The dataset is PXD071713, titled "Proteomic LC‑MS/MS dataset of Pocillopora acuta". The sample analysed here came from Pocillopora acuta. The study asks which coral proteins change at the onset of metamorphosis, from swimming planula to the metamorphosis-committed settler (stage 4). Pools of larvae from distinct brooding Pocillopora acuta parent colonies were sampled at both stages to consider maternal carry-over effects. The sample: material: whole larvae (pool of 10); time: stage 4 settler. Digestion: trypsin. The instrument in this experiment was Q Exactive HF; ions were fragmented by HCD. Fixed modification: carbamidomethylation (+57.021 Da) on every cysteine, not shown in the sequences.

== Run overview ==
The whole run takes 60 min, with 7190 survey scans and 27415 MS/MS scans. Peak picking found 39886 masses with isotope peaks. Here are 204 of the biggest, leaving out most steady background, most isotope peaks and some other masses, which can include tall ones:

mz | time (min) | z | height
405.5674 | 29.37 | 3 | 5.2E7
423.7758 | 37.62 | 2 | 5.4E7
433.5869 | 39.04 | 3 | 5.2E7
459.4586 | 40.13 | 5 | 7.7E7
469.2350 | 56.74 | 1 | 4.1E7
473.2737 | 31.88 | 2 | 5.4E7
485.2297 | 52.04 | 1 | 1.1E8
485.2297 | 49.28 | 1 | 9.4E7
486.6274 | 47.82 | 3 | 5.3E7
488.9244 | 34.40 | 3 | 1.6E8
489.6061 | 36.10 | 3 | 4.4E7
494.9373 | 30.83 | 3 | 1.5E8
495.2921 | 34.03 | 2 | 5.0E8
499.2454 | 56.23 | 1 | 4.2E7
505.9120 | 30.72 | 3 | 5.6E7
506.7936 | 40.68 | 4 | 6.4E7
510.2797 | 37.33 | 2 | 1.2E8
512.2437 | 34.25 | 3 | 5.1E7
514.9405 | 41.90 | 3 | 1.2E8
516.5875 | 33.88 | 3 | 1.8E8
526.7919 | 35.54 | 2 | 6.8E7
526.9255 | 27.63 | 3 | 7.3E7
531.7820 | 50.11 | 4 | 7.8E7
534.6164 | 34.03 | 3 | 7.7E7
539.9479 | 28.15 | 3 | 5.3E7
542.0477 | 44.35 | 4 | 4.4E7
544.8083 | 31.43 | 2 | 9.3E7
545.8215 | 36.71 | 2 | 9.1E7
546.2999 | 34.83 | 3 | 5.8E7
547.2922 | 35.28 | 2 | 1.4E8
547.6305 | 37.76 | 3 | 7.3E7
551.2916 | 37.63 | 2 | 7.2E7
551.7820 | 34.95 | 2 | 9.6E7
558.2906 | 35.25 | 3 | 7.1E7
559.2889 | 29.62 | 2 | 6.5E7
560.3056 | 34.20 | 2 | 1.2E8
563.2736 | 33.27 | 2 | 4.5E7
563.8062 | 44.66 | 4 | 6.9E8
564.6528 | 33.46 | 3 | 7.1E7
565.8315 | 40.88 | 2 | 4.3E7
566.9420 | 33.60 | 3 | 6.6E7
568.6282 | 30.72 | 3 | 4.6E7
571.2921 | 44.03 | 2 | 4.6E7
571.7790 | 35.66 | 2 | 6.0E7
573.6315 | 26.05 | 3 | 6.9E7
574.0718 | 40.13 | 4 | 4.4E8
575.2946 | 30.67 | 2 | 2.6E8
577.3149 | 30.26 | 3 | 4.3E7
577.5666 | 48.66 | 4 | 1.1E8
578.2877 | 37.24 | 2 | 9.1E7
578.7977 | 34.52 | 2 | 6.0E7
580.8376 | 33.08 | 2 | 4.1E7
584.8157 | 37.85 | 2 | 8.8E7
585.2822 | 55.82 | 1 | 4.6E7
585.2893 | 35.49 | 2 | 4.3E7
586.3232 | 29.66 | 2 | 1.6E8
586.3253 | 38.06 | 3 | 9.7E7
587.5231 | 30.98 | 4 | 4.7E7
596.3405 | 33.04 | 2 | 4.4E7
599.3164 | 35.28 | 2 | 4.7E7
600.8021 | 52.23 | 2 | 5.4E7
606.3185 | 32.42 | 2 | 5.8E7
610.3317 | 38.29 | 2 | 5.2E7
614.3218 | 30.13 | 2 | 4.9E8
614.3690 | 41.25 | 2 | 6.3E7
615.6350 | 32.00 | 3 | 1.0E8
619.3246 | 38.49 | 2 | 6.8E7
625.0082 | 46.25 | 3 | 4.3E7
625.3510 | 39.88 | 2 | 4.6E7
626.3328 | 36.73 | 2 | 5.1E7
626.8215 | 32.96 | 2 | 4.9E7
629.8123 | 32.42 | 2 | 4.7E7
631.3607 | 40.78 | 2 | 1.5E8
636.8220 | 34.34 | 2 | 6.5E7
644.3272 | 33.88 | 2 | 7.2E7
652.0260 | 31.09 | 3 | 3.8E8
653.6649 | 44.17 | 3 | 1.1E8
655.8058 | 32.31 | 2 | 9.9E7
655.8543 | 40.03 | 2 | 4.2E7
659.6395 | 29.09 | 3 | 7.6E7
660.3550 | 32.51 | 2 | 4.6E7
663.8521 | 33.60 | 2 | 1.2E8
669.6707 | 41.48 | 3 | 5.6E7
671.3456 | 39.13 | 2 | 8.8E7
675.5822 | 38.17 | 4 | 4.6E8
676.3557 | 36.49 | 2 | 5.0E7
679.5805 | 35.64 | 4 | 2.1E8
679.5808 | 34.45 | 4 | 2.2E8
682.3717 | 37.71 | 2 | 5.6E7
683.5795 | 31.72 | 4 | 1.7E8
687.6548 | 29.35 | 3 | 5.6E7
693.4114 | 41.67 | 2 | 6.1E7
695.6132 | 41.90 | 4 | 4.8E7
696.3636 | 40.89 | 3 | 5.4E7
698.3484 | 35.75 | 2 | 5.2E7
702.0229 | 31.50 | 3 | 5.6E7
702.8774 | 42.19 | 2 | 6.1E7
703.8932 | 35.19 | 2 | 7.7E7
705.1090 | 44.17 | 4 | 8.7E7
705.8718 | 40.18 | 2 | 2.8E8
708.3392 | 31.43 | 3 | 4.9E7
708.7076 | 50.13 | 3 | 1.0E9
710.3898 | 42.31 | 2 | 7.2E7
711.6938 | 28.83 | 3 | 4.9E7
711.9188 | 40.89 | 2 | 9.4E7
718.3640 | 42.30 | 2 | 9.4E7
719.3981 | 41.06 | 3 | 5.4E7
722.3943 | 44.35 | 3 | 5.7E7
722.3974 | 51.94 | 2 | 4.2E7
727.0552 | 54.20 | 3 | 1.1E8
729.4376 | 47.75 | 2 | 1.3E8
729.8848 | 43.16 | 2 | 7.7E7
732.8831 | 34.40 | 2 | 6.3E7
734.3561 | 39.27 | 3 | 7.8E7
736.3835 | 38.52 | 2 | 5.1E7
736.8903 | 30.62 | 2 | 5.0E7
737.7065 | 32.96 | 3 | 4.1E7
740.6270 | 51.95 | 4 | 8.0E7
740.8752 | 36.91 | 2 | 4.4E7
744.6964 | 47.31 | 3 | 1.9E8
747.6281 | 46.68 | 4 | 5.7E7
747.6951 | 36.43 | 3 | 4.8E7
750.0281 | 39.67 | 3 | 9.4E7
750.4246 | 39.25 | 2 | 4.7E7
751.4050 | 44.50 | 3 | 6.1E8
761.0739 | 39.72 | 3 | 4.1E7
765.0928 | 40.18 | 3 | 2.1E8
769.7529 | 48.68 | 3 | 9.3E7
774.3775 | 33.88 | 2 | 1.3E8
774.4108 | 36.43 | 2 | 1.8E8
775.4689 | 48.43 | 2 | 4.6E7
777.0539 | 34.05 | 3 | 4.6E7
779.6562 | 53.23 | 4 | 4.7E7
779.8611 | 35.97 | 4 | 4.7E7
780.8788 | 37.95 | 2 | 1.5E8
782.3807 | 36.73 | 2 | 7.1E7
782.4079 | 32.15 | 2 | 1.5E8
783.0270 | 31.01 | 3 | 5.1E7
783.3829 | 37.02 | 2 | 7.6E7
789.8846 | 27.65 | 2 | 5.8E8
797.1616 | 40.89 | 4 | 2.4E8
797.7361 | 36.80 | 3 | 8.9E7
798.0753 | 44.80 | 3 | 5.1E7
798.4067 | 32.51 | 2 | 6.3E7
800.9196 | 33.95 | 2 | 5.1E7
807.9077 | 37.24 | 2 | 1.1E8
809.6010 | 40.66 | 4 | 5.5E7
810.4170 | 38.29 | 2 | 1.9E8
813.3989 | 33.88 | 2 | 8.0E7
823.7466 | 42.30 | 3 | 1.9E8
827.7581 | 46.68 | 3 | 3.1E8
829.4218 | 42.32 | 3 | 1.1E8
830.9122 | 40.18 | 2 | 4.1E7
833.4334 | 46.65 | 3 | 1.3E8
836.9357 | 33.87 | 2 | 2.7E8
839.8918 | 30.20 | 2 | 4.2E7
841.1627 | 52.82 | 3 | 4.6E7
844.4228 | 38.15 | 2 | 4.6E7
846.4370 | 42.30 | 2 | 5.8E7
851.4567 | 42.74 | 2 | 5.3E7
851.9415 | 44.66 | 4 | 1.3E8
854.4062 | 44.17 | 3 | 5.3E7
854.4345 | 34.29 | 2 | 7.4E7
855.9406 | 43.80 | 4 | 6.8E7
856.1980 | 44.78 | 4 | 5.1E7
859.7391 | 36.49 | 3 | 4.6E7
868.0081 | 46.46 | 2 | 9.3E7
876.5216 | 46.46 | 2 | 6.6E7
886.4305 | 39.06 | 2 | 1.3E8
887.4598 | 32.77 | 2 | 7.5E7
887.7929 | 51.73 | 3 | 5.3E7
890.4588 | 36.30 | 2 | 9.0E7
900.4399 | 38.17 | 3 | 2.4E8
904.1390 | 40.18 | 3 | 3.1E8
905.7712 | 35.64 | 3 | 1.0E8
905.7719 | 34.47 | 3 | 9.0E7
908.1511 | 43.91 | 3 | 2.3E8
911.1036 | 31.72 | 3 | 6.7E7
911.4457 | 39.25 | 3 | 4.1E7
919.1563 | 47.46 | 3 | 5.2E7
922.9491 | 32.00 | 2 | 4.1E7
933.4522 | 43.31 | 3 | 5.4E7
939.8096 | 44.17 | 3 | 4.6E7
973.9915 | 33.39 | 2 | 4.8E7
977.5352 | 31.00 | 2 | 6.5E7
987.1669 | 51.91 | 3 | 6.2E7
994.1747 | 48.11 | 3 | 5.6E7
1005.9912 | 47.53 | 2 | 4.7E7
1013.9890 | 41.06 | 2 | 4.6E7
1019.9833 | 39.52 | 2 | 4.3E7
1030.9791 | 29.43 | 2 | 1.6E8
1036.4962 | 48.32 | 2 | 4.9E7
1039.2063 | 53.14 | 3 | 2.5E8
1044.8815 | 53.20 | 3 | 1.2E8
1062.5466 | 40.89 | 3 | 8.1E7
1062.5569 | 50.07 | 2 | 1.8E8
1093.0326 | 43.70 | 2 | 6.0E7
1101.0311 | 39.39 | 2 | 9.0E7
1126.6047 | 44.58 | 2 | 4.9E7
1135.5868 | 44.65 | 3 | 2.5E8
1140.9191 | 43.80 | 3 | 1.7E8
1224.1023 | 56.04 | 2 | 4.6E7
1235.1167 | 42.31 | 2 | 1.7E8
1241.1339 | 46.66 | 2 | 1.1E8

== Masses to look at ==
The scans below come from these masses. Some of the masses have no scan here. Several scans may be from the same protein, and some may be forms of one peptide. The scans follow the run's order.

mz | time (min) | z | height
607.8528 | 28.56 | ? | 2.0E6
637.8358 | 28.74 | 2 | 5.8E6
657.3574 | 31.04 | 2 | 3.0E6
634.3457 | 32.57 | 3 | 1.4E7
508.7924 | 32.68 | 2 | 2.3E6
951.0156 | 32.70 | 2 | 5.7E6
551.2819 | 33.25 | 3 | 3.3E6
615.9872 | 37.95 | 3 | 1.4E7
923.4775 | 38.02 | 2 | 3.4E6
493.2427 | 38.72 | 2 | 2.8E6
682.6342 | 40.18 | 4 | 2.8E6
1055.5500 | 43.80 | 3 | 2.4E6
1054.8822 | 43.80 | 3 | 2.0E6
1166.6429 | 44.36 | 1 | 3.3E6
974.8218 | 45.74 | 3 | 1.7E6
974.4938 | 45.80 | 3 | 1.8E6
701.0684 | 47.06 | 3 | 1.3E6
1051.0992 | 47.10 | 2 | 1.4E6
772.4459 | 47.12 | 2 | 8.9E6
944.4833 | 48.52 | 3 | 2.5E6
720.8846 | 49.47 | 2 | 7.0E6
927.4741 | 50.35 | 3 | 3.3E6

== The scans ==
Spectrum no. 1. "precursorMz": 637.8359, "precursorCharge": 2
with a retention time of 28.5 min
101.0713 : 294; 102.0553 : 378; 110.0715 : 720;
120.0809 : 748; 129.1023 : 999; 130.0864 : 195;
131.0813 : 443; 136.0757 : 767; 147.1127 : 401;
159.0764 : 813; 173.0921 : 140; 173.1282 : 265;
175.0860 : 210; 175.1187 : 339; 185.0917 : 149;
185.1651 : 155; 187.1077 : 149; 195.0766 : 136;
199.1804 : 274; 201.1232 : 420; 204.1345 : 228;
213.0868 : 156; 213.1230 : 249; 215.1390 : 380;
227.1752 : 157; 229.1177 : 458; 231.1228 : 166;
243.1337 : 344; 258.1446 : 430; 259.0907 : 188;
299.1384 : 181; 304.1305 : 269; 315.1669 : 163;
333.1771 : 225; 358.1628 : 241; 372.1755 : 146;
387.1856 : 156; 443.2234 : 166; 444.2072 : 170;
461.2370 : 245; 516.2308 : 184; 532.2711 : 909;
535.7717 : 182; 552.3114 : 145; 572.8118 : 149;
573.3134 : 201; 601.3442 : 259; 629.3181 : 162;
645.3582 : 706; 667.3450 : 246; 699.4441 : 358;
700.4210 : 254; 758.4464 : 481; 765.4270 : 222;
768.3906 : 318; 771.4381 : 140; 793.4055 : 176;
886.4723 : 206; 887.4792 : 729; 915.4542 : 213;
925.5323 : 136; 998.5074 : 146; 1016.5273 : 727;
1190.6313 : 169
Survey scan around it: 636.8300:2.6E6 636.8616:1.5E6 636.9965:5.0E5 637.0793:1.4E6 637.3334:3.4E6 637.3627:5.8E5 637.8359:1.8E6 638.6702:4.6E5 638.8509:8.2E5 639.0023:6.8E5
Annotated peaks: 147.1127 (y1+); 204.1345 (y2+); 333.1771 (y3+); 461.2370 (y4+); 532.2711 (y5+); 645.3582 (y6+); 758.4464 (y7+); 887.4792 (y8+); 1016.5273 (y9+); 159.0764 (b2+); 258.1446 (b3+); 387.1856 (b4+); 516.2308 (b5+); 629.3181 (b6+); 129.1023 (y1-H2O+); 130.0864 (y1-NH3+); 187.1077 (y2-NH3+); 315.1669 (y3-H2O+); 443.2234 (y4-H2O+); 444.2072 (y4-NH3+); 998.5074 (y9-H2O+); 131.0813 (a2+); 358.1628 (internal VEE); 372.1755 (internal EEI); 101.0713 (imm. Q); 102.0553 (imm. E)
Candidate sequences: {"SAVEEIIAQEGK picked at isotope +1": "firm"}
From: Retinol dehydrogenase (pdam_00011271, A0A3M6TR94, Pocillopora damicornis)

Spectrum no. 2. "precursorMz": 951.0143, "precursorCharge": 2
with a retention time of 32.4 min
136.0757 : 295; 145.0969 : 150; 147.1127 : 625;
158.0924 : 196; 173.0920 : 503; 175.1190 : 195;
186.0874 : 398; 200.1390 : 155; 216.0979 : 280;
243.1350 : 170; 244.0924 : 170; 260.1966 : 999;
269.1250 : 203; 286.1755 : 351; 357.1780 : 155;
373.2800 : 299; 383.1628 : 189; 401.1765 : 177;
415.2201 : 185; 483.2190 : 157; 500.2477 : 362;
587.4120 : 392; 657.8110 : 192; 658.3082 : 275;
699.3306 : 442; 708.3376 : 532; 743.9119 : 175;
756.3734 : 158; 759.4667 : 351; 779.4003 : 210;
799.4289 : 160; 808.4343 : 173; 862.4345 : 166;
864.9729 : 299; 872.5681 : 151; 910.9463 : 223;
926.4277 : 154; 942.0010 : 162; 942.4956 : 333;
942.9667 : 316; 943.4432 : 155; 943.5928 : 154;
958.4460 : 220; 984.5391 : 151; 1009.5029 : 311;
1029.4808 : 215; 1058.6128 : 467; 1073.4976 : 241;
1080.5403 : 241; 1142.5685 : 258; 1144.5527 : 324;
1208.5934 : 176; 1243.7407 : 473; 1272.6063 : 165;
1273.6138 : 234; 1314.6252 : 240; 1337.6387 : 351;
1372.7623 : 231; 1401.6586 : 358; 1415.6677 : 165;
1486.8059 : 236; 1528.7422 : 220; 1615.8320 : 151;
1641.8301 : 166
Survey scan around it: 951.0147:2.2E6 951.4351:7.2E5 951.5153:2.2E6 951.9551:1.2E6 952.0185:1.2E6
Annotated peaks: 147.1127 (y1+); 260.1966 (y2+); 373.2800 (y3+); 587.4120 (y5+); 759.4667 (y7+); 943.5928 (y9+); 1058.6128 (y10+); 1243.7407 (y12+); 1372.7623 (y13+); 1486.8059 (y14+); 743.9119 (y14++); 1615.8320 (y15+); 808.4343 (y15++); 864.9729 (y16++); 173.0920 (b2+); 286.1755 (b3+); 415.2201 (b4+); 658.3082 (b6+); 958.4460 (b9+); 1029.4808 (b10+); 1142.5685 (b11+); 1314.6252 (b13+); 657.8110 (b13++); 1415.6677 (b14+); 708.3376 (b14++); 1528.7422 (b15+); 1641.8301 (b16+); 799.4289 (y15-H2O++); 699.3306 (b14-H2O++); 756.3734 (b15-NH3++); 145.0969 (a2+); 942.0010 (parent-H2O++); 942.4956 (parent-NH3++); 216.0979 (internal EN-CO); 243.1350 (internal LE); 244.0924 (internal EN); 357.1780 (internal LEN)
Candidate sequences: {"TALENEGKDALGDTLIIK": "firm"}
From: a variant or close relative of Retinol dehydrogenase (pdam_00011271, A0A3M6TR94, Pocillopora damicornis)
Probably co-isolated: NATNVEQAFM[Oxidation]TM[Oxidation]AAEIK (2+), giving 186.0874 (b2+); 401.1765 (b4+); 500.2477 (b5+); 779.4003 (y7+); 926.4277 (y8+); 1073.4976 (y9+)

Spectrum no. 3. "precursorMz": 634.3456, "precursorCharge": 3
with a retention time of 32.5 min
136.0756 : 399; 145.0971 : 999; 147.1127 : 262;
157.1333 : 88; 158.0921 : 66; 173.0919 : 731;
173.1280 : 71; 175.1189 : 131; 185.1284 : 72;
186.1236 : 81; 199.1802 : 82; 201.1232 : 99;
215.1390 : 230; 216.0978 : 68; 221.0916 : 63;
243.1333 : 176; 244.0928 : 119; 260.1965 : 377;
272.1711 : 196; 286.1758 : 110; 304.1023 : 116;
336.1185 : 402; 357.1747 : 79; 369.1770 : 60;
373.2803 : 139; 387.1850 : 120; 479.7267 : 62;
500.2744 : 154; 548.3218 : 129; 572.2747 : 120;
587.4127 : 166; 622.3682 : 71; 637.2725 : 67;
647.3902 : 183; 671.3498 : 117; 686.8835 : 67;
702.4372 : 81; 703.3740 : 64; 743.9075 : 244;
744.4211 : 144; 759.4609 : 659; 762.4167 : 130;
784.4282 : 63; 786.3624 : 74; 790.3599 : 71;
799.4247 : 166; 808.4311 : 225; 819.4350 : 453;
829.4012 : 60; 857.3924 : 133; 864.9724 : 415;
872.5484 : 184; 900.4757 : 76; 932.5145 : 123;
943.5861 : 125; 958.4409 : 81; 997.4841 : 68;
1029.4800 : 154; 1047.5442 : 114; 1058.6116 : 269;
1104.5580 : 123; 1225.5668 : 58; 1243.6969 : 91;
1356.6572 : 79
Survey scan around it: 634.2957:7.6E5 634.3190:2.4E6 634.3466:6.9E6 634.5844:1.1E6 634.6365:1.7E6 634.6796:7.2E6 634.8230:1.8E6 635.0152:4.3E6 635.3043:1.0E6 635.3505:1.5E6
The same neutral mass as scan 2, in a different charge state and at about the same time. Shared peaks include scan 2's y3+, y5+, y7+, y9+, y10+, y14++, y15++ and y16++.
Annotated peaks: 147.1127 (y1+); 260.1965 (y2+); 373.2803 (y3+); 587.4127 (y5+); 702.4372 (y6+); 759.4609 (y7+); 872.5484 (y8+); 943.5861 (y9+); 1058.6116 (y10+); 622.3682 (y12++); 686.8835 (y13++); 743.9075 (y14++); 808.4311 (y15++); 864.9724 (y16++); 173.0919 (b2+); 286.1758 (b3+); 958.4409 (b9+); 479.7267 (b9++); 1029.4800 (b10+); 799.4247 (y15-H2O++); 145.0971 (a2+); 157.1333 (internal AL-CO); 185.1284 (internal AL); 186.1236 (internal GK); 215.1390 (internal TL); 216.0978 (internal EN-CO); 243.1333 (internal LE); 244.0928 (internal EN); 357.1747 (internal LEN); 387.1850 (internal LGDT)
Candidate sequences: {"TALENEGKDALGDTLIIK": "firm"}
From: a variant or close relative of Retinol dehydrogenase (pdam_00011271, A0A3M6TR94, Pocillopora damicornis)

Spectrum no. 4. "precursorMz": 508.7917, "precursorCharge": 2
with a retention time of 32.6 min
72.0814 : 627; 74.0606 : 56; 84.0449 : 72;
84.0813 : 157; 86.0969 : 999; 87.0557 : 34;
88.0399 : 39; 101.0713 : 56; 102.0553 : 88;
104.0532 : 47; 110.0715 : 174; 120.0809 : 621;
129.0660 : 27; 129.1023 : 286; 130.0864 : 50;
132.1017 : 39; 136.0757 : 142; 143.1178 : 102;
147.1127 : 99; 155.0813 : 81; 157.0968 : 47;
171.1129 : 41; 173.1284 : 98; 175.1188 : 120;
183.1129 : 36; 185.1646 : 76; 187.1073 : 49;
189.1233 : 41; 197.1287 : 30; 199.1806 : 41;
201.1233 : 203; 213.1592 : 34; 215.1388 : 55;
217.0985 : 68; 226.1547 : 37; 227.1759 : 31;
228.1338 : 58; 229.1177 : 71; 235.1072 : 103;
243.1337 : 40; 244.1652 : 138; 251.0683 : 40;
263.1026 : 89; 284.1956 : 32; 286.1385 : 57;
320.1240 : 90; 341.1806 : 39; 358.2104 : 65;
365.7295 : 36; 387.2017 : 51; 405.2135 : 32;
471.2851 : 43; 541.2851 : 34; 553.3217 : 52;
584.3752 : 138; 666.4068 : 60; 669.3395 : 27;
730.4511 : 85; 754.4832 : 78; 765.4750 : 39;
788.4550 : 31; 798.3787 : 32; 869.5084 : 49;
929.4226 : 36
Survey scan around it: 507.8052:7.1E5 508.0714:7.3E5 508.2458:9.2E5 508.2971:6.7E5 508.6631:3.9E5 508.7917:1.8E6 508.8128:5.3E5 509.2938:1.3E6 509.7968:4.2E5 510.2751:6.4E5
Annotated peaks: 147.1127 (y1+); 244.1652 (y2+); 358.2104 (y3+); 584.3752 (y5+); 754.4832 (y7+); 869.5084 (y8+); 263.1026 (b2+); 320.1240 (b3+); 129.1023 (y1-H2O+); 130.0864 (y1-NH3+); 226.1547 (y2-H2O+); 341.1806 (y3-NH3+); 235.1072 (a2+); 143.1178 (internal GI-CO); 171.1129 (internal GI); 199.1806 (internal IL-CO); 227.1759 (internal IL); 284.1956 (internal GIL); 286.1385 (internal DGI); 84.0813 (imm. K-NH3); 86.0969 (imm. L/I); 87.0557 (imm. N); 88.0399 (imm. D); 120.0809 (imm. F)
Candidate sequences: {"FDGILLNPK": "firm"}
From: 60S ribosomal protein L11 (pdam_00002676, A0A3M6U2Z8, Pocillopora damicornis)
Probably co-isolated: AGVIESSLVLHQLR (3+), giving 129.0660 (b2+); 175.1188 (y1+); 228.1338 (b3+); 553.3217 (y4+); 666.4068 (y5+); 765.4750 (y6+)

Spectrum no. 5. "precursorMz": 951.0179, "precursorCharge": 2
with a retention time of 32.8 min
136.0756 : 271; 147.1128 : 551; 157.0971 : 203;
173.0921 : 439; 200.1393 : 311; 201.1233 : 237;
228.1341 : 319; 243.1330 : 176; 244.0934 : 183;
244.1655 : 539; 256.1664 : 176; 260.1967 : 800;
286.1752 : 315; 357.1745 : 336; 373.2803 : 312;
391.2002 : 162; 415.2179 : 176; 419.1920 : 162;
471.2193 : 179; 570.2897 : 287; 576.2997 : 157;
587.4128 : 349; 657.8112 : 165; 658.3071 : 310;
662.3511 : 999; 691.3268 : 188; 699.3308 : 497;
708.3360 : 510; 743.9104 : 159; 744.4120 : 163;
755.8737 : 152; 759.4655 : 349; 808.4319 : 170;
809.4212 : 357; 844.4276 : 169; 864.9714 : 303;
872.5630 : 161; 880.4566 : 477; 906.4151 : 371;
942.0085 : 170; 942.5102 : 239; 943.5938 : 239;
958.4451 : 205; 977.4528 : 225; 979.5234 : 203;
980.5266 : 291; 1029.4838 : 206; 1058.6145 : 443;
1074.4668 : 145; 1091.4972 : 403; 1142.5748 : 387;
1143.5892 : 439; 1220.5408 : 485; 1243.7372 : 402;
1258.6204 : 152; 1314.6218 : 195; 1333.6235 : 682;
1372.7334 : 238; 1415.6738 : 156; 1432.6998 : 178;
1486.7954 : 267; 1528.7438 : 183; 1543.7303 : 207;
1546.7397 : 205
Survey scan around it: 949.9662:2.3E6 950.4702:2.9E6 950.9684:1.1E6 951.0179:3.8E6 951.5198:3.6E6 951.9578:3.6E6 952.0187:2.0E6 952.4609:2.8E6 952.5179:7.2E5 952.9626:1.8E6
The same neutral mass as scan 3, at another charge and at about the same time. Recurring here: scan 3's y3+, y5+, y7+, y9+, y10+, y14++, y15++ and y16++.
Annotated peaks: 147.1128 (y1+); 260.1967 (y2+); 373.2803 (y3+); 587.4128 (y5+); 759.4655 (y7+); 943.5938 (y9+); 1058.6145 (y10+); 1243.7372 (y12+); 1486.7954 (y14+); 743.9104 (y14++); 808.4319 (y15++); 864.9714 (y16++); 173.0921 (b2+); 286.1752 (b3+); 415.2179 (b4+); 658.3071 (b6+); 958.4451 (b9+); 1029.4838 (b10+); 1142.5748 (b11+); 1314.6218 (b13+); 657.8112 (b13++); 1415.6738 (b14+); 708.3360 (b14++); 1528.7438 (b15+); 471.2193 (b9-NH3++); 699.3308 (b14-H2O++); 755.8737 (b15-H2O++); 942.0085 (parent-H2O++); 942.5102 (parent-NH3++); 243.1330 (internal LE); 244.0934 (internal EN); 357.1745 (internal LEN); 744.4120 (y14++ isotope)
Candidate sequences: {"TALENEGKDALGDTLIIK": "firm"}
From: a variant or close relative of Retinol dehydrogenase (pdam_00011271, A0A3M6TR94, Pocillopora damicornis)
Probably co-isolated: GVVTGNNDYVAFPTGYPK (2+), giving 157.0971 (b2+); 244.1655 (y2+); 256.1664 (b3+); 662.3511 (y6+); 809.4212 (y7+); 880.4566 (y8+); 979.5234 (y9+)

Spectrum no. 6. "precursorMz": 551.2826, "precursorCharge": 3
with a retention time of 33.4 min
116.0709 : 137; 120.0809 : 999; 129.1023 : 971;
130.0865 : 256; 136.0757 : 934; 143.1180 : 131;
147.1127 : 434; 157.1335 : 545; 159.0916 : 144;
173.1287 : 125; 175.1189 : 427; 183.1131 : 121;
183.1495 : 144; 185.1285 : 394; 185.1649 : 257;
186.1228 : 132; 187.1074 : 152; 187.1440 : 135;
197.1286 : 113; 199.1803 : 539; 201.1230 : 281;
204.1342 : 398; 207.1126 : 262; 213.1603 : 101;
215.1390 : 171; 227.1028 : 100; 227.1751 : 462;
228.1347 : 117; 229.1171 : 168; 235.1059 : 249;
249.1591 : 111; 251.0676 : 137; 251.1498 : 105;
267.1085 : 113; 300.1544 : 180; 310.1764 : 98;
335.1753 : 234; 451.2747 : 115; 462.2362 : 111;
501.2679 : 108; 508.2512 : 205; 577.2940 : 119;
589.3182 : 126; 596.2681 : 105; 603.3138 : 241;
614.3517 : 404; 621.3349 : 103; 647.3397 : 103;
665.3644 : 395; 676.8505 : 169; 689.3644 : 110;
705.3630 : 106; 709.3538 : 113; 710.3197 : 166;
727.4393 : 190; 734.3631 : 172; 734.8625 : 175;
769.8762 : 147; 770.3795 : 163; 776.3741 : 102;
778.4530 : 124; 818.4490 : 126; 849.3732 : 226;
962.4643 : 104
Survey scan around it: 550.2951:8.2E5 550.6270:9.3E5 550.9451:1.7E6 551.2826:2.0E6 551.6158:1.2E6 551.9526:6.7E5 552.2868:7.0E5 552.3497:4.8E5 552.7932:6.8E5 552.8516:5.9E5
Annotated peaks: 147.1127 (y1+); 204.1342 (y2+); 335.1753 (y3+); 577.2940 (y5+); 705.3630 (y6+); 818.4490 (y7+); 603.3138 (y11++); 676.8505 (y12++); 734.3631 (y13++); 769.8762 (y14++); 185.1285 (b2+); 300.1544 (b3+); 129.1023 (y1-H2O+); 130.0865 (y1-NH3+); 186.1228 (y2-H2O+); 187.1074 (y2-NH3+); 157.1335 (a2+); 120.0809 (imm. F); 734.8625 (y13++ isotope); 770.3795 (y14++ isotope)
Candidate sequences: {"LADFSGDKLQEIMGK": "firm"}
From: Retinol dehydrogenase (pdam_00011271, A0A3M6TR94, Pocillopora damicornis)

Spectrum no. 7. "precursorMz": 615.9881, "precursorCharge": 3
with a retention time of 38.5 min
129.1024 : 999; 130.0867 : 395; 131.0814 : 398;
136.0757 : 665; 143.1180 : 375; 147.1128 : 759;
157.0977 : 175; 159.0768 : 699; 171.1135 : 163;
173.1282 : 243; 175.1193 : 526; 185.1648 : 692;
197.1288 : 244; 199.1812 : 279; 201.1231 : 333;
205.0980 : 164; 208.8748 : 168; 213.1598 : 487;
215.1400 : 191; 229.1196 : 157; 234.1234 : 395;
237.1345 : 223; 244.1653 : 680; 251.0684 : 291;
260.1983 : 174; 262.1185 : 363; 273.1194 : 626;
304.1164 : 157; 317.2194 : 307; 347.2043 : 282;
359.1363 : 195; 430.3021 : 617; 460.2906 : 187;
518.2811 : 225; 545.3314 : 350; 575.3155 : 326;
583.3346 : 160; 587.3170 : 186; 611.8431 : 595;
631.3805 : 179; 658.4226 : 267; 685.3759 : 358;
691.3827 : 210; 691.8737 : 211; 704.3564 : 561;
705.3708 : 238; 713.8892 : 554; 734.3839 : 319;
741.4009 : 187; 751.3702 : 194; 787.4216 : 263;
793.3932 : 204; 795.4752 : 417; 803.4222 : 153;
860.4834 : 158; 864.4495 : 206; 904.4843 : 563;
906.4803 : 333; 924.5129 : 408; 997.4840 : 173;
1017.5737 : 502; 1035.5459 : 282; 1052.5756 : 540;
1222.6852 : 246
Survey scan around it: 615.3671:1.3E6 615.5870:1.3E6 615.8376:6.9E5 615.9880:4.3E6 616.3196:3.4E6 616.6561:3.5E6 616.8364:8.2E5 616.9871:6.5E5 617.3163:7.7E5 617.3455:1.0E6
Annotated peaks: 147.1128 (y1+); 260.1983 (y2+); 317.2194 (y3+); 430.3021 (y4+); 545.3314 (y5+); 658.4226 (y6+); 795.4752 (y7+); 924.5129 (y8+); 1052.5756 (y9+); 583.3346 (y10++); 1222.6852 (y11+); 611.8431 (y11++); 685.3759 (y12++); 713.8892 (y13++); 787.4216 (y14++); 159.0768 (b2+); 273.1194 (b3+); 129.1024 (y1-H2O+); 130.0867 (y1-NH3+); 1035.5459 (y9-NH3+); 518.2811 (y9-NH3++); 705.3708 (y13-NH3++); 864.4495 (y16-NH3++); 131.0814 (a2+); 143.1180 (internal GI-CO); 171.1135 (internal GI); 201.1231 (internal ID-CO); 205.0980 (internal FG); 229.1196 (internal ID); 234.1234 (internal NF-CO); 262.1185 (internal NF)
Candidate sequences: {"TGNFGFGIQEHIDLGIK": "firm"}
From: 60S ribosomal protein L11 (pdam_00002676, A0A3M6U2Z8, Pocillopora damicornis)
Probably co-isolated: GVGIISEGTETVEDIATR (3+), giving 157.0977 (b2+); 175.1193 (y1+); 347.2043 (y3+); 460.2906 (y4+); 575.3155 (y5+); 704.3564 (y6+); 803.4222 (y7+)

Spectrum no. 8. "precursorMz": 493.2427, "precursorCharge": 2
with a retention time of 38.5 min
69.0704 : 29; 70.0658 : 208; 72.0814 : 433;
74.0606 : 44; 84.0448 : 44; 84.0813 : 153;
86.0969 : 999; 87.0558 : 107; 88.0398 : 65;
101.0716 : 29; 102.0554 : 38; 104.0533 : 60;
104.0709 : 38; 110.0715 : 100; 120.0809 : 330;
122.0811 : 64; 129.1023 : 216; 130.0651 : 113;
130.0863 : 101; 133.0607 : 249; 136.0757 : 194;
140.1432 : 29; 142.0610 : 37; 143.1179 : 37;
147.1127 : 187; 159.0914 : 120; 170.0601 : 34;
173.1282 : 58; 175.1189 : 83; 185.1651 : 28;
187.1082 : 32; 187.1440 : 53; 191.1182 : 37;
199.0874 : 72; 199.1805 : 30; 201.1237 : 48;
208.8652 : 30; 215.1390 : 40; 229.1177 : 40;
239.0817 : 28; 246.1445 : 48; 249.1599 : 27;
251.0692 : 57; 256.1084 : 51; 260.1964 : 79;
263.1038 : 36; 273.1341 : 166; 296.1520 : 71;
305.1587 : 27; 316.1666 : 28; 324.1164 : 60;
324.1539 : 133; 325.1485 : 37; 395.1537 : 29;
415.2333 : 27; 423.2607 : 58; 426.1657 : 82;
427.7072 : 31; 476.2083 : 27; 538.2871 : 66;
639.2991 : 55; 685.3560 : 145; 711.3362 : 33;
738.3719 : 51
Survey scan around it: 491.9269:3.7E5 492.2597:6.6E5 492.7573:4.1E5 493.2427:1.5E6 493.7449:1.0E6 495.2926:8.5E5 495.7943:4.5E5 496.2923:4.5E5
Annotated peaks: 147.1127 (y1+); 260.1964 (y2+); 423.2607 (y3+); 538.2871 (y4+); 685.3560 (y5+); 129.1023 (y1-H2O+); 130.0863 (y1-NH3+); 427.7072 (y6-NH3++); 87.0558 (a1+); 273.1341 (a2+); 263.1038 (internal FD); 426.1657 (internal FDY); 84.0813 (imm. K-NH3); 86.0969 (imm. L/I); 88.0398 (imm. D); 120.0809 (imm. F); 136.0757 (imm. Y); 159.0914 (imm. W)
Candidate sequences: {"NWFDYIK": "firm"}
From: Retinol dehydrogenase (pdam_00011271, A0A3M6TR94, Pocillopora damicornis)

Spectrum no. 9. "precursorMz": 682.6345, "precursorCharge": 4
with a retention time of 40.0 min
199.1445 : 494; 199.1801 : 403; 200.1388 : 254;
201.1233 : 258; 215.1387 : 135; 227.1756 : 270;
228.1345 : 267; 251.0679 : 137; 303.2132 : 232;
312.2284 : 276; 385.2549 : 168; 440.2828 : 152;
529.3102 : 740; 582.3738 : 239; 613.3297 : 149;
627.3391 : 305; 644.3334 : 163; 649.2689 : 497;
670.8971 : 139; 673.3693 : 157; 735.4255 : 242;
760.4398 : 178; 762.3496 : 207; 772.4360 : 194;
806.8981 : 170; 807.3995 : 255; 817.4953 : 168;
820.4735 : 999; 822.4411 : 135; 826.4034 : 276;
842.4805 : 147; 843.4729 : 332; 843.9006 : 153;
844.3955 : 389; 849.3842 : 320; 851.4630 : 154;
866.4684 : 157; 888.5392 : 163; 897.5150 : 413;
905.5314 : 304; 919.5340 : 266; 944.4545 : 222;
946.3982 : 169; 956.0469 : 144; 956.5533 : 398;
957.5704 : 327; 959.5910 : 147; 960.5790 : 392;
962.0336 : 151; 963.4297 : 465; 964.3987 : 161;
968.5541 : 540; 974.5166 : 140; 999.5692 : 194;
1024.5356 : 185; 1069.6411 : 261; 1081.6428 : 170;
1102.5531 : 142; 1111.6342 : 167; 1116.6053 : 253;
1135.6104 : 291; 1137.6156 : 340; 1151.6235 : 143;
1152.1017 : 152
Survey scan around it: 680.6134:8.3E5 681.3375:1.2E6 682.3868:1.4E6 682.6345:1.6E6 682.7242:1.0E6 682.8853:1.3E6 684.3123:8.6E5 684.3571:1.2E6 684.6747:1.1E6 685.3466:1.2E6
Annotated peaks: 303.2132 (y2+); 529.3102 (y4+); 644.3334 (y5+); 772.4360 (y6+); 843.4729 (y7+); 956.5533 (y8+); 1069.6411 (y9+); 670.8971 (y12++); 735.4255 (y13++); 820.4735 (y15++); 905.5314 (y17++); 956.0469 (y18++); 999.5692 (y19++); 1151.6235 (y22++); 199.1445 (b2+); 312.2284 (b3+); 974.5166 (b10+); 851.4630 (b25+++); 228.1345 (internal GIG)
Candidate sequences: {"VVLISGCSTGIGLETAVLLAKDPEKR picked at isotope +1": "firm"}
From: Retinol dehydrogenase (pdam_00011271, A0A3M6TR94, Pocillopora damicornis)

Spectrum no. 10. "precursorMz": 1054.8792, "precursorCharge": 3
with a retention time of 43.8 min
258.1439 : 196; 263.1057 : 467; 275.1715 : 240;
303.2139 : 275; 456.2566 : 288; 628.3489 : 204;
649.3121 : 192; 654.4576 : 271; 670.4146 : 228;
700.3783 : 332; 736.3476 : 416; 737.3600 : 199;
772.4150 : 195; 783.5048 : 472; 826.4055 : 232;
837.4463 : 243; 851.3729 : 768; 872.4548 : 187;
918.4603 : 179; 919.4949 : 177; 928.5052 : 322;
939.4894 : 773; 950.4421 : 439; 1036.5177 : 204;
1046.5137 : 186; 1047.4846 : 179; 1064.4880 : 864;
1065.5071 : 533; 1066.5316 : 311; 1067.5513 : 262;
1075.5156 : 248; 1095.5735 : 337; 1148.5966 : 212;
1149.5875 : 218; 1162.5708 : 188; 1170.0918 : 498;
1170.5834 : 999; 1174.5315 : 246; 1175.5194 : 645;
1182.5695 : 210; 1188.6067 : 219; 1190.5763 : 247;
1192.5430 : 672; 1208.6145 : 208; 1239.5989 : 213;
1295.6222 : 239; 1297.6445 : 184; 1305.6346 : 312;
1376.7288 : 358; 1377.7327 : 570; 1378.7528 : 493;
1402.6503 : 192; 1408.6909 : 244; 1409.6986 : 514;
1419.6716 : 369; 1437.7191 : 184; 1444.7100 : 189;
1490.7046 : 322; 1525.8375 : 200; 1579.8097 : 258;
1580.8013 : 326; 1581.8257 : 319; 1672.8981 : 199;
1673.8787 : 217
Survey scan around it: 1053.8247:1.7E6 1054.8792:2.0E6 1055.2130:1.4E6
Annotated peaks: 275.1715 (y2+); 649.3121 (y6+); 736.3476 (y7+); 851.3729 (y8+); 950.4421 (y9+); 1064.4880 (y10+); 1192.5430 (y11+); 1305.6346 (y12+); 1419.6716 (y13+); 1490.7046 (y14+); 1190.5763 (y23++); 654.4576 (b6+); 783.5048 (b7+); 258.1439 (y2-NH3+); 1174.5315 (y11-H2O+); 1175.5194 (y11-NH3+); 1402.6503 (y13-NH3+); 1295.6222 (y25-H2O++); 1581.8257 (parent++)
Candidate sequences: {"IKISLVEPGPVGTSFFANIQNVDSSTADQK": "good"}
From: Retinol dehydrogenase (pdam_00011271, A0A3M6TR94, Pocillopora damicornis)

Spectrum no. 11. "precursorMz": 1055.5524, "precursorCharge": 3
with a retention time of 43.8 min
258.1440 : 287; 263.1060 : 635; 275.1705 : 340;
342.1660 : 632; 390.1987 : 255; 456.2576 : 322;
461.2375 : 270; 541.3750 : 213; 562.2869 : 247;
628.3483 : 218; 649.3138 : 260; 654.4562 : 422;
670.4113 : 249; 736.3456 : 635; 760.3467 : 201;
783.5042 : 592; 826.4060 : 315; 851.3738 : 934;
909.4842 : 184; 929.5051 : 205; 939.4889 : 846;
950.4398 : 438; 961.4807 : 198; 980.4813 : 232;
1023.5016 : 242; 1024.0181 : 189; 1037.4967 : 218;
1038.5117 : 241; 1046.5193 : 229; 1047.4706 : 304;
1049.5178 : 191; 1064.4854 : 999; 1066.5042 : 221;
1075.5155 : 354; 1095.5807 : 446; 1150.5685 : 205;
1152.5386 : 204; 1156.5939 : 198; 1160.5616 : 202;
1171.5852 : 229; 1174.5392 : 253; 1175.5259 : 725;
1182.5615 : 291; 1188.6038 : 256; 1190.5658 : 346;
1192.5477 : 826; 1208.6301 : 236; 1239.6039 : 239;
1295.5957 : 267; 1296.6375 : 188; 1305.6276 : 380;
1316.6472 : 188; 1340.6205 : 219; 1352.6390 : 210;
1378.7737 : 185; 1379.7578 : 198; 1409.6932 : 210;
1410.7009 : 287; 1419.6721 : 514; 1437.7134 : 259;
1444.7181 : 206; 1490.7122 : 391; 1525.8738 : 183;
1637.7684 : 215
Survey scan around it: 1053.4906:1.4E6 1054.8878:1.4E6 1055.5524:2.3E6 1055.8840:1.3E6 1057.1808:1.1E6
Annotated peaks: 275.1705 (y2+); 390.1987 (y3+); 461.2375 (y4+); 562.2869 (y5+); 649.3138 (y6+); 736.3456 (y7+); 851.3738 (y8+); 950.4398 (y9+); 1064.4854 (y10+); 1192.5477 (y11+); 1305.6276 (y12+); 1419.6721 (y13+); 1490.7122 (y14+); 1637.7684 (y15+); 1190.5658 (y23++); 654.4562 (b6+); 783.5042 (b7+); 1378.7737 (b14+); 1525.8738 (b15+); 929.5051 (b18++); 1444.7181 (b28++); 258.1440 (y2-NH3+); 1047.4706 (y10-NH3+); 1174.5392 (y11-H2O+); 1175.5259 (y11-NH3+); 1352.6390 (y26-NH3++)
Candidate sequences: {"IKISLVEPGPVGTSFFANIQNVDSSTADQK picked at isotope +2": "firm"}
From: Retinol dehydrogenase (pdam_00011271, A0A3M6TR94, Pocillopora damicornis)

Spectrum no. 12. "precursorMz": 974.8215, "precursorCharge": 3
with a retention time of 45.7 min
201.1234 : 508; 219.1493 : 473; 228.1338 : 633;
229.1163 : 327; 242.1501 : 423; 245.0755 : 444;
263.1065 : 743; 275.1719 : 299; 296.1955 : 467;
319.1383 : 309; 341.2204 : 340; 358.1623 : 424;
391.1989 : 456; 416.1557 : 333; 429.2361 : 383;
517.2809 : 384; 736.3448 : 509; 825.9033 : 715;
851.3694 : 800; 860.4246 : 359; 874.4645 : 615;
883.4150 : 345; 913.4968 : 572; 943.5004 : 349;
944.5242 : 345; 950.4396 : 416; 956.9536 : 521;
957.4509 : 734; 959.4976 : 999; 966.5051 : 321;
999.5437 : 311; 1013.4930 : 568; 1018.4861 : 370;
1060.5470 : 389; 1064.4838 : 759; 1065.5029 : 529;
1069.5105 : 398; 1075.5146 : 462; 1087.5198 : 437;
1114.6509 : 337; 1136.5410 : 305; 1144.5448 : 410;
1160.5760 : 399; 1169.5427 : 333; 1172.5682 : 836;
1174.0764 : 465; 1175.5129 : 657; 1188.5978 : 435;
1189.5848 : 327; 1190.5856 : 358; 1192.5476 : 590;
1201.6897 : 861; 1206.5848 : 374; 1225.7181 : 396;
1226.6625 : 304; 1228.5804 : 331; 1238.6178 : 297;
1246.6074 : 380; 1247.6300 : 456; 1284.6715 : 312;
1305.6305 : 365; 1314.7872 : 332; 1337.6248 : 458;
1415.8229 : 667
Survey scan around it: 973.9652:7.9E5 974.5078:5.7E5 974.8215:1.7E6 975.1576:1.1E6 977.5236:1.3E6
Annotated peaks: 275.1719 (y2+); 736.3448 (y7+); 851.3694 (y8+); 950.4396 (y9+); 1064.4838 (y10+); 1192.5476 (y11+); 1305.6305 (y12+); 1190.5856 (y23++); 201.1234 (b2+); 1284.6715 (b13+); 1175.5129 (y11-NH3+); 296.1955 (b3-H2O+); 429.2361 (internal SLVE)
Candidate sequences: {"ISLVEPGPVGTSFFANIQNVDSSTADQK picked at isotope +1": "good", "ISLVEPGPVGTSFFAN[Deamidated]IQNVDSSTADQK": "speculative"}
The extra dalton could be deamidation or an isotope peak.
From: Retinol dehydrogenase (pdam_00011271, A0A3M6TR94, Pocillopora damicornis)

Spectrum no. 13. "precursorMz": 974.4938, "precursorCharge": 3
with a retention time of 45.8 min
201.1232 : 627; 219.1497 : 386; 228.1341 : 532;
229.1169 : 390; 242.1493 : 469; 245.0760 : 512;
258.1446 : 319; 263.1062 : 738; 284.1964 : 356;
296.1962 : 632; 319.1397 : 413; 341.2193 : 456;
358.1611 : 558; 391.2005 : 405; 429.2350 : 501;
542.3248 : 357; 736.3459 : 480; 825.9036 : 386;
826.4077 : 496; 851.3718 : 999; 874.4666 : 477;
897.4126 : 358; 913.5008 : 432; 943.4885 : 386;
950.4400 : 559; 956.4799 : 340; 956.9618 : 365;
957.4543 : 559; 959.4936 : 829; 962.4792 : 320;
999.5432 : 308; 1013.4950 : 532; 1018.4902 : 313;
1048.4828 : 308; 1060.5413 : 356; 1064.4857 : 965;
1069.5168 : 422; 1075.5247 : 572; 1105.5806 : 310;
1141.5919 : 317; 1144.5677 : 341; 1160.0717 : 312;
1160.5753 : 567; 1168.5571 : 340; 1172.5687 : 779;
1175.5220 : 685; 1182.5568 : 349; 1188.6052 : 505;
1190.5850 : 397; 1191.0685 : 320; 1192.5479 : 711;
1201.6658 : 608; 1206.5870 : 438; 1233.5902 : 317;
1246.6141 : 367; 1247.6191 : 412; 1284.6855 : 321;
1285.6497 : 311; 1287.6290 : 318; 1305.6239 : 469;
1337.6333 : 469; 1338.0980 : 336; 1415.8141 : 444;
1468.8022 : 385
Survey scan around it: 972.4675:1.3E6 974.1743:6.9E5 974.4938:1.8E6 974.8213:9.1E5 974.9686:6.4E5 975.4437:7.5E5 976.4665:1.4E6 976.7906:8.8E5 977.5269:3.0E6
Against scan 10, the neutral mass is about 241.16 Da lighter. The peaks in common include that scan's y7+, y8+, y9+, y10+, y11+, y12+ and y23++.
Annotated peaks: 736.3459 (y7+); 851.3718 (y8+); 950.4400 (y9+); 1064.4857 (y10+); 1192.5479 (y11+); 1305.6239 (y12+); 1190.5850 (y23++); 201.1232 (b2+); 542.3248 (b5+); 1284.6855 (b13+); 258.1446 (y2-NH3+); 1175.5220 (y11-NH3+); 1287.6290 (y12-H2O+); 296.1962 (b3-H2O+); 429.2350 (internal SLVE)
Candidate sequences: {"ISLVEPGPVGTSFFANIQNVDSSTADQK": "good"}
From: Retinol dehydrogenase (pdam_00011271, A0A3M6TR94, Pocillopora damicornis)

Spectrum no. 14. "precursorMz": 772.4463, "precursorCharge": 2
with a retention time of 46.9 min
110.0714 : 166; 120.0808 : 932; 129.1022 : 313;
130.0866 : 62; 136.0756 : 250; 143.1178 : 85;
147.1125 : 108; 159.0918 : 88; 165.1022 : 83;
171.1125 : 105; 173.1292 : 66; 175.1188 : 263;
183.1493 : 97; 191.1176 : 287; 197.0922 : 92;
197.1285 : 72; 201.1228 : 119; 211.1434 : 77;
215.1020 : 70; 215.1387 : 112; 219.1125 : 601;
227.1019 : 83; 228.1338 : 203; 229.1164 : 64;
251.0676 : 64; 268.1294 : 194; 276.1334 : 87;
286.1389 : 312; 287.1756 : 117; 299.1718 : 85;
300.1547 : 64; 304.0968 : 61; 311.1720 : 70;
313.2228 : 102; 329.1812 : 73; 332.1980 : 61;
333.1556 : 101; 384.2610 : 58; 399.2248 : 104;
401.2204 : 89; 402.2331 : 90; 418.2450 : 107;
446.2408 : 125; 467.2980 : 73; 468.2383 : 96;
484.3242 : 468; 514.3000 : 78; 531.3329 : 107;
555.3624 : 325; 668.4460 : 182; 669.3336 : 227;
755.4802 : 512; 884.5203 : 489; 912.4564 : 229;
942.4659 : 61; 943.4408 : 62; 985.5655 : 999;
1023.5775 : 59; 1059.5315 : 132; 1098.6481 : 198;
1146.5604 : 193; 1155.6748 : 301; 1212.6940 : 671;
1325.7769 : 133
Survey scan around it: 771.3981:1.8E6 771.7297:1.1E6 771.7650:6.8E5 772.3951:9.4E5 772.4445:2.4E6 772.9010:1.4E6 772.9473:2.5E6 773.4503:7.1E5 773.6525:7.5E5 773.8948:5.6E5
Annotated peaks: 175.1188 (y1+); 484.3242 (y4+); 555.3624 (y5+); 668.4460 (y6+); 755.4802 (y7+); 884.5203 (y8+); 985.5655 (y9+); 1098.6481 (y10+); 1155.6748 (y11+); 1212.6940 (y12+); 1325.7769 (y13+); 219.1125 (b2+); 332.1980 (b3+); 446.2408 (b5+); 467.2980 (y4-NH3+); 191.1176 (a2+); 418.2450 (a5+); 143.1178 (internal LG-CO); 171.1125 (internal LG); 173.1292 (internal SL-CO); 197.1285 (internal PV); 201.1228 (internal SL); 215.1387 (internal LT); 228.1338 (internal LGG); 299.1718 (internal ALGG); 329.1812 (internal GGLT); 120.0808 (imm. F)
Candidate sequences: {"FALGGLTESLAPVLR": "firm"}
From: Retinol dehydrogenase (pdam_00011271, A0A3M6TR94, Pocillopora damicornis)

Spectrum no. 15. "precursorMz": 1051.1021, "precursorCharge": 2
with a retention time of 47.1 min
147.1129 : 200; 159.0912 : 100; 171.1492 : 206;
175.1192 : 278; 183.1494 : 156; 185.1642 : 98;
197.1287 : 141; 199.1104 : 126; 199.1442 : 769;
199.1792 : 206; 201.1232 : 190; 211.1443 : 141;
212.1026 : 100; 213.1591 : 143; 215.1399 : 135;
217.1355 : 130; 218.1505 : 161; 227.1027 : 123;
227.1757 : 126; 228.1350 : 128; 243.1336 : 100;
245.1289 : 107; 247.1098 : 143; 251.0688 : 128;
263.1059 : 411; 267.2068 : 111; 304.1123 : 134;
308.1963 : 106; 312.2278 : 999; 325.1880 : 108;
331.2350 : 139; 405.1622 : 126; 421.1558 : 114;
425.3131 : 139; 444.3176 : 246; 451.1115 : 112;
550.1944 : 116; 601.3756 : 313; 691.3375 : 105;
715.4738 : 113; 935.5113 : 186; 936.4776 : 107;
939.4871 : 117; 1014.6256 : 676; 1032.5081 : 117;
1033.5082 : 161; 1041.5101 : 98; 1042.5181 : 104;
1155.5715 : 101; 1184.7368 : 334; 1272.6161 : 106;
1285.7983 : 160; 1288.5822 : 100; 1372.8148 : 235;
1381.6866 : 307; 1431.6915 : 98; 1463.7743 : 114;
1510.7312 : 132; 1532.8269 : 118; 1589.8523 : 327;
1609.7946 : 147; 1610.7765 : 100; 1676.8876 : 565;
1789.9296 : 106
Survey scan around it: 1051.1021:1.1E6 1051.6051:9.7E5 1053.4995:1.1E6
Annotated peaks: 147.1129 (y1+); 218.1505 (y2+); 331.2350 (y3+); 444.3176 (y4+); 715.4738 (y7+); 1014.6256 (y10+); 1184.7368 (y12+); 1372.8148 (y14+); 1532.8269 (y15+); 1589.8523 (y16+); 1676.8876 (y17+); 199.1442 (b2+); 312.2278 (b3+); 425.3131 (b4+); 201.1232 (y2-NH3+); 171.1492 (a2+); 185.1642 (internal VL-CO); 199.1792 (internal LI-CO); 213.1591 (internal VL); 215.1399 (internal LE-CO); 227.1757 (internal LI); 228.1350 (internal GIG); 243.1336 (internal LE)
Candidate sequences: {"VVLISGCSTGIGLETAVLLAK": "firm"}
From: Retinol dehydrogenase (pdam_00011271, A0A3M6TR94, Pocillopora damicornis)

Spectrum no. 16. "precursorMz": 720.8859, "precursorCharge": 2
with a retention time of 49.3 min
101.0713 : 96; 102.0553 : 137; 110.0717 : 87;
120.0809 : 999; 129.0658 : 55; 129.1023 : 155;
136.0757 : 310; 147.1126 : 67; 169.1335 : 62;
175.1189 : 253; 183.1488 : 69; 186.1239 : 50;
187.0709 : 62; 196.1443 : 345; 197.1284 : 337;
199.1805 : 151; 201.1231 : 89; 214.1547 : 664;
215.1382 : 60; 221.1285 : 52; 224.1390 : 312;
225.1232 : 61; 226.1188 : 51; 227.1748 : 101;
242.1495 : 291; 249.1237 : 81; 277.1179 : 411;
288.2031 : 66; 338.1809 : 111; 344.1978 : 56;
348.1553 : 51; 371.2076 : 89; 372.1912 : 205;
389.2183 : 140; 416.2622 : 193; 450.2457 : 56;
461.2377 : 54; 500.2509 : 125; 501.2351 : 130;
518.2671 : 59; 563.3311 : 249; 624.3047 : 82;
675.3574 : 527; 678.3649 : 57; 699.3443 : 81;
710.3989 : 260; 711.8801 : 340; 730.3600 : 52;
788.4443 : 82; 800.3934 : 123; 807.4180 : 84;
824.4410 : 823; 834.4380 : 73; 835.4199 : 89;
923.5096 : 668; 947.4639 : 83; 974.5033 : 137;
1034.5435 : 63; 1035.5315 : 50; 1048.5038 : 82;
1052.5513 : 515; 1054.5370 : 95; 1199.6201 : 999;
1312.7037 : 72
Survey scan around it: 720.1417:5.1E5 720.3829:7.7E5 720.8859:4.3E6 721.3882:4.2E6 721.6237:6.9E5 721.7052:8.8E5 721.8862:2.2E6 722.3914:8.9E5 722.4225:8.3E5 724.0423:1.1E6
Annotated peaks: 175.1189 (y1+); 288.2031 (y2+); 416.2622 (y4+); 563.3311 (y5+); 710.3989 (y6+); 824.4410 (y7+); 923.5096 (y8+); 1052.5513 (y9+); 1199.6201 (y10+); 1312.7037 (y11+); 242.1495 (b2+); 389.2183 (b3+); 807.4180 (y7-NH3+); 1034.5435 (y9-H2O+); 1035.5315 (y9-NH3+); 224.1390 (b2-H2O+); 225.1232 (b2-NH3+); 371.2076 (b3-H2O+); 372.1912 (b3-NH3+); 500.2509 (b4-H2O+); 501.2351 (b4-NH3+); 101.0713 (a1+); 214.1547 (a2+); 711.8801 (parent-H2O++); 129.0658 (internal GA); 249.1237 (internal FE-CO); 277.1179 (internal FE); 102.0553 (imm. E); 120.0809 (imm. F)
Candidate sequences: {"QLFEVNFFGALR": "firm"}
From: Retinol dehydrogenase (pdam_00011271, A0A3M6TR94, Pocillopora damicornis)

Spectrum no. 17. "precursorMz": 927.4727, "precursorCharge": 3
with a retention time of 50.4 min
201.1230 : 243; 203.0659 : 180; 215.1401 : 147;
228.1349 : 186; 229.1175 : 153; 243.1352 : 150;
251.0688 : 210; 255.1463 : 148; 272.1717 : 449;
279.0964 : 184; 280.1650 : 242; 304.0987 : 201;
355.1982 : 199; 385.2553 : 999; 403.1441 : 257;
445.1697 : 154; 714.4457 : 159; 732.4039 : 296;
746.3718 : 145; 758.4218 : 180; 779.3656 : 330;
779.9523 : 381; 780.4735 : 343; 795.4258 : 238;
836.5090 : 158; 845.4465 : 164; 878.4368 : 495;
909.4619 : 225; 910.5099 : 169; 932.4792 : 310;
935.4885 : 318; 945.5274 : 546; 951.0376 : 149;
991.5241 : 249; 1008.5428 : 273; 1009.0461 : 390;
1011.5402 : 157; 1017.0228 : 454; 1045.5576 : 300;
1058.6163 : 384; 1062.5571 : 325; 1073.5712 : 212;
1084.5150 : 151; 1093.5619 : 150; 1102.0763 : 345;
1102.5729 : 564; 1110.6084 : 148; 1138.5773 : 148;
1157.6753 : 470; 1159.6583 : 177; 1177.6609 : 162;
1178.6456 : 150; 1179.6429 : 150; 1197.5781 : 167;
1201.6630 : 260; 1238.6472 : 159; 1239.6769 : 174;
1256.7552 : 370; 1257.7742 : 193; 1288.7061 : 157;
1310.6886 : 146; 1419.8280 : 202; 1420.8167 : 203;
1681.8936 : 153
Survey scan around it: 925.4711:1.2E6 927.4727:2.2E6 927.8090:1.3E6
Annotated peaks: 732.4039 (y7+); 945.5274 (y9+); 1058.6163 (y10+); 1157.6753 (y11+); 1256.7552 (y12+); 1419.8280 (y13+); 1681.8936 (y15+); 935.4885 (y17++); 1017.0228 (y18++); 1073.5712 (y19++); 1102.0763 (y20++); 279.0964 (b2+); 746.3718 (b7+); 201.1230 (y2-NH3+); 1093.5619 (y20-NH3++); 445.1697 (b4-H2O+); 304.0987 (internal GMD); 355.1982 (internal PSIG); 1102.5729 (y20++ isotope)
Candidate sequences: {"YDPSIGIYGMDFYVVLGRPGFNVAK picked at isotope +2": "firm"}
From: 60S ribosomal protein L11 (pdam_00002676, A0A3M6U2Z8, Pocillopora damicornis)

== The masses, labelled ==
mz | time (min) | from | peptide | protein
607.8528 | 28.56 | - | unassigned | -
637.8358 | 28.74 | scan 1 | SAVEEIIAQEGK picked at isotope +1 | Retinol dehydrogenase (A0A3M6TR94)
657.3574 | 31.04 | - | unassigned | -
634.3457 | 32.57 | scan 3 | TALENEGKDALGDTLIIK | a variant or close relative of Retinol dehydrogenase (A0A3M6TR94)
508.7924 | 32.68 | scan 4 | FDGILLNPK | 60S ribosomal protein L11 (A0A3M6U2Z8)
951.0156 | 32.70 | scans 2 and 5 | TALENEGKDALGDTLIIK | a variant or close relative of Retinol dehydrogenase (A0A3M6TR94)
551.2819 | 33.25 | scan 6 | LADFSGDKLQEIMGK | Retinol dehydrogenase (A0A3M6TR94)
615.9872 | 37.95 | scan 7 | TGNFGFGIQEHIDLGIK | 60S ribosomal protein L11 (A0A3M6U2Z8)
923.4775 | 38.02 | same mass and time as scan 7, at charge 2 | TGNFGFGIQEHIDLGIK | 60S ribosomal protein L11 (A0A3M6U2Z8)
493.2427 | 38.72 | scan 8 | NWFDYIK | Retinol dehydrogenase (A0A3M6TR94)
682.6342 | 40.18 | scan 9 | VVLISGCSTGIGLETAVLLAKDPEKR picked at isotope +1 | Retinol dehydrogenase (A0A3M6TR94)
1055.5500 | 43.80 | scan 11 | IKISLVEPGPVGTSFFANIQNVDSSTADQK picked at isotope +2 | Retinol dehydrogenase (A0A3M6TR94)
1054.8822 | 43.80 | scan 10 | IKISLVEPGPVGTSFFANIQNVDSSTADQK | Retinol dehydrogenase (A0A3M6TR94)
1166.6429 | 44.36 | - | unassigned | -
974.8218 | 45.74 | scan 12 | ISLVEPGPVGTSFFANIQNVDSSTADQK picked at isotope +1 | Retinol dehydrogenase (A0A3M6TR94)
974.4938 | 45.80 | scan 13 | ISLVEPGPVGTSFFANIQNVDSSTADQK | Retinol dehydrogenase (A0A3M6TR94)
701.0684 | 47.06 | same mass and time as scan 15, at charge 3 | VVLISGCSTGIGLETAVLLAK | Retinol dehydrogenase (A0A3M6TR94)
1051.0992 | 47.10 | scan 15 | VVLISGCSTGIGLETAVLLAK | Retinol dehydrogenase (A0A3M6TR94)
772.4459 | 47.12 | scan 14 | FALGGLTESLAPVLR | Retinol dehydrogenase (A0A3M6TR94)
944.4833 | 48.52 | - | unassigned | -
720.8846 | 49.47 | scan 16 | QLFEVNFFGALR | Retinol dehydrogenase (A0A3M6TR94)
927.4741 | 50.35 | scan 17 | YDPSIGIYGMDFYVVLGRPGFNVAK picked at isotope +2 | 60S ribosomal protein L11 (A0A3M6U2Z8)

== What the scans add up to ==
- Scans 1, 2, 3, 5, 6, 8, 9, 10, 11, 12, 13, 14, 15 and 16: 10 peptides of Retinol dehydrogenase (pdam_00011271, A0A3M6TR94, Pocillopora damicornis) or of its close relatives.
- Scans 4, 7 and 17: 3 peptides of 60S ribosomal protein L11 (pdam_00002676, A0A3M6U2Z8, Pocillopora damicornis). These scans cover residues 100-141 and 168-176 of its 179 residues.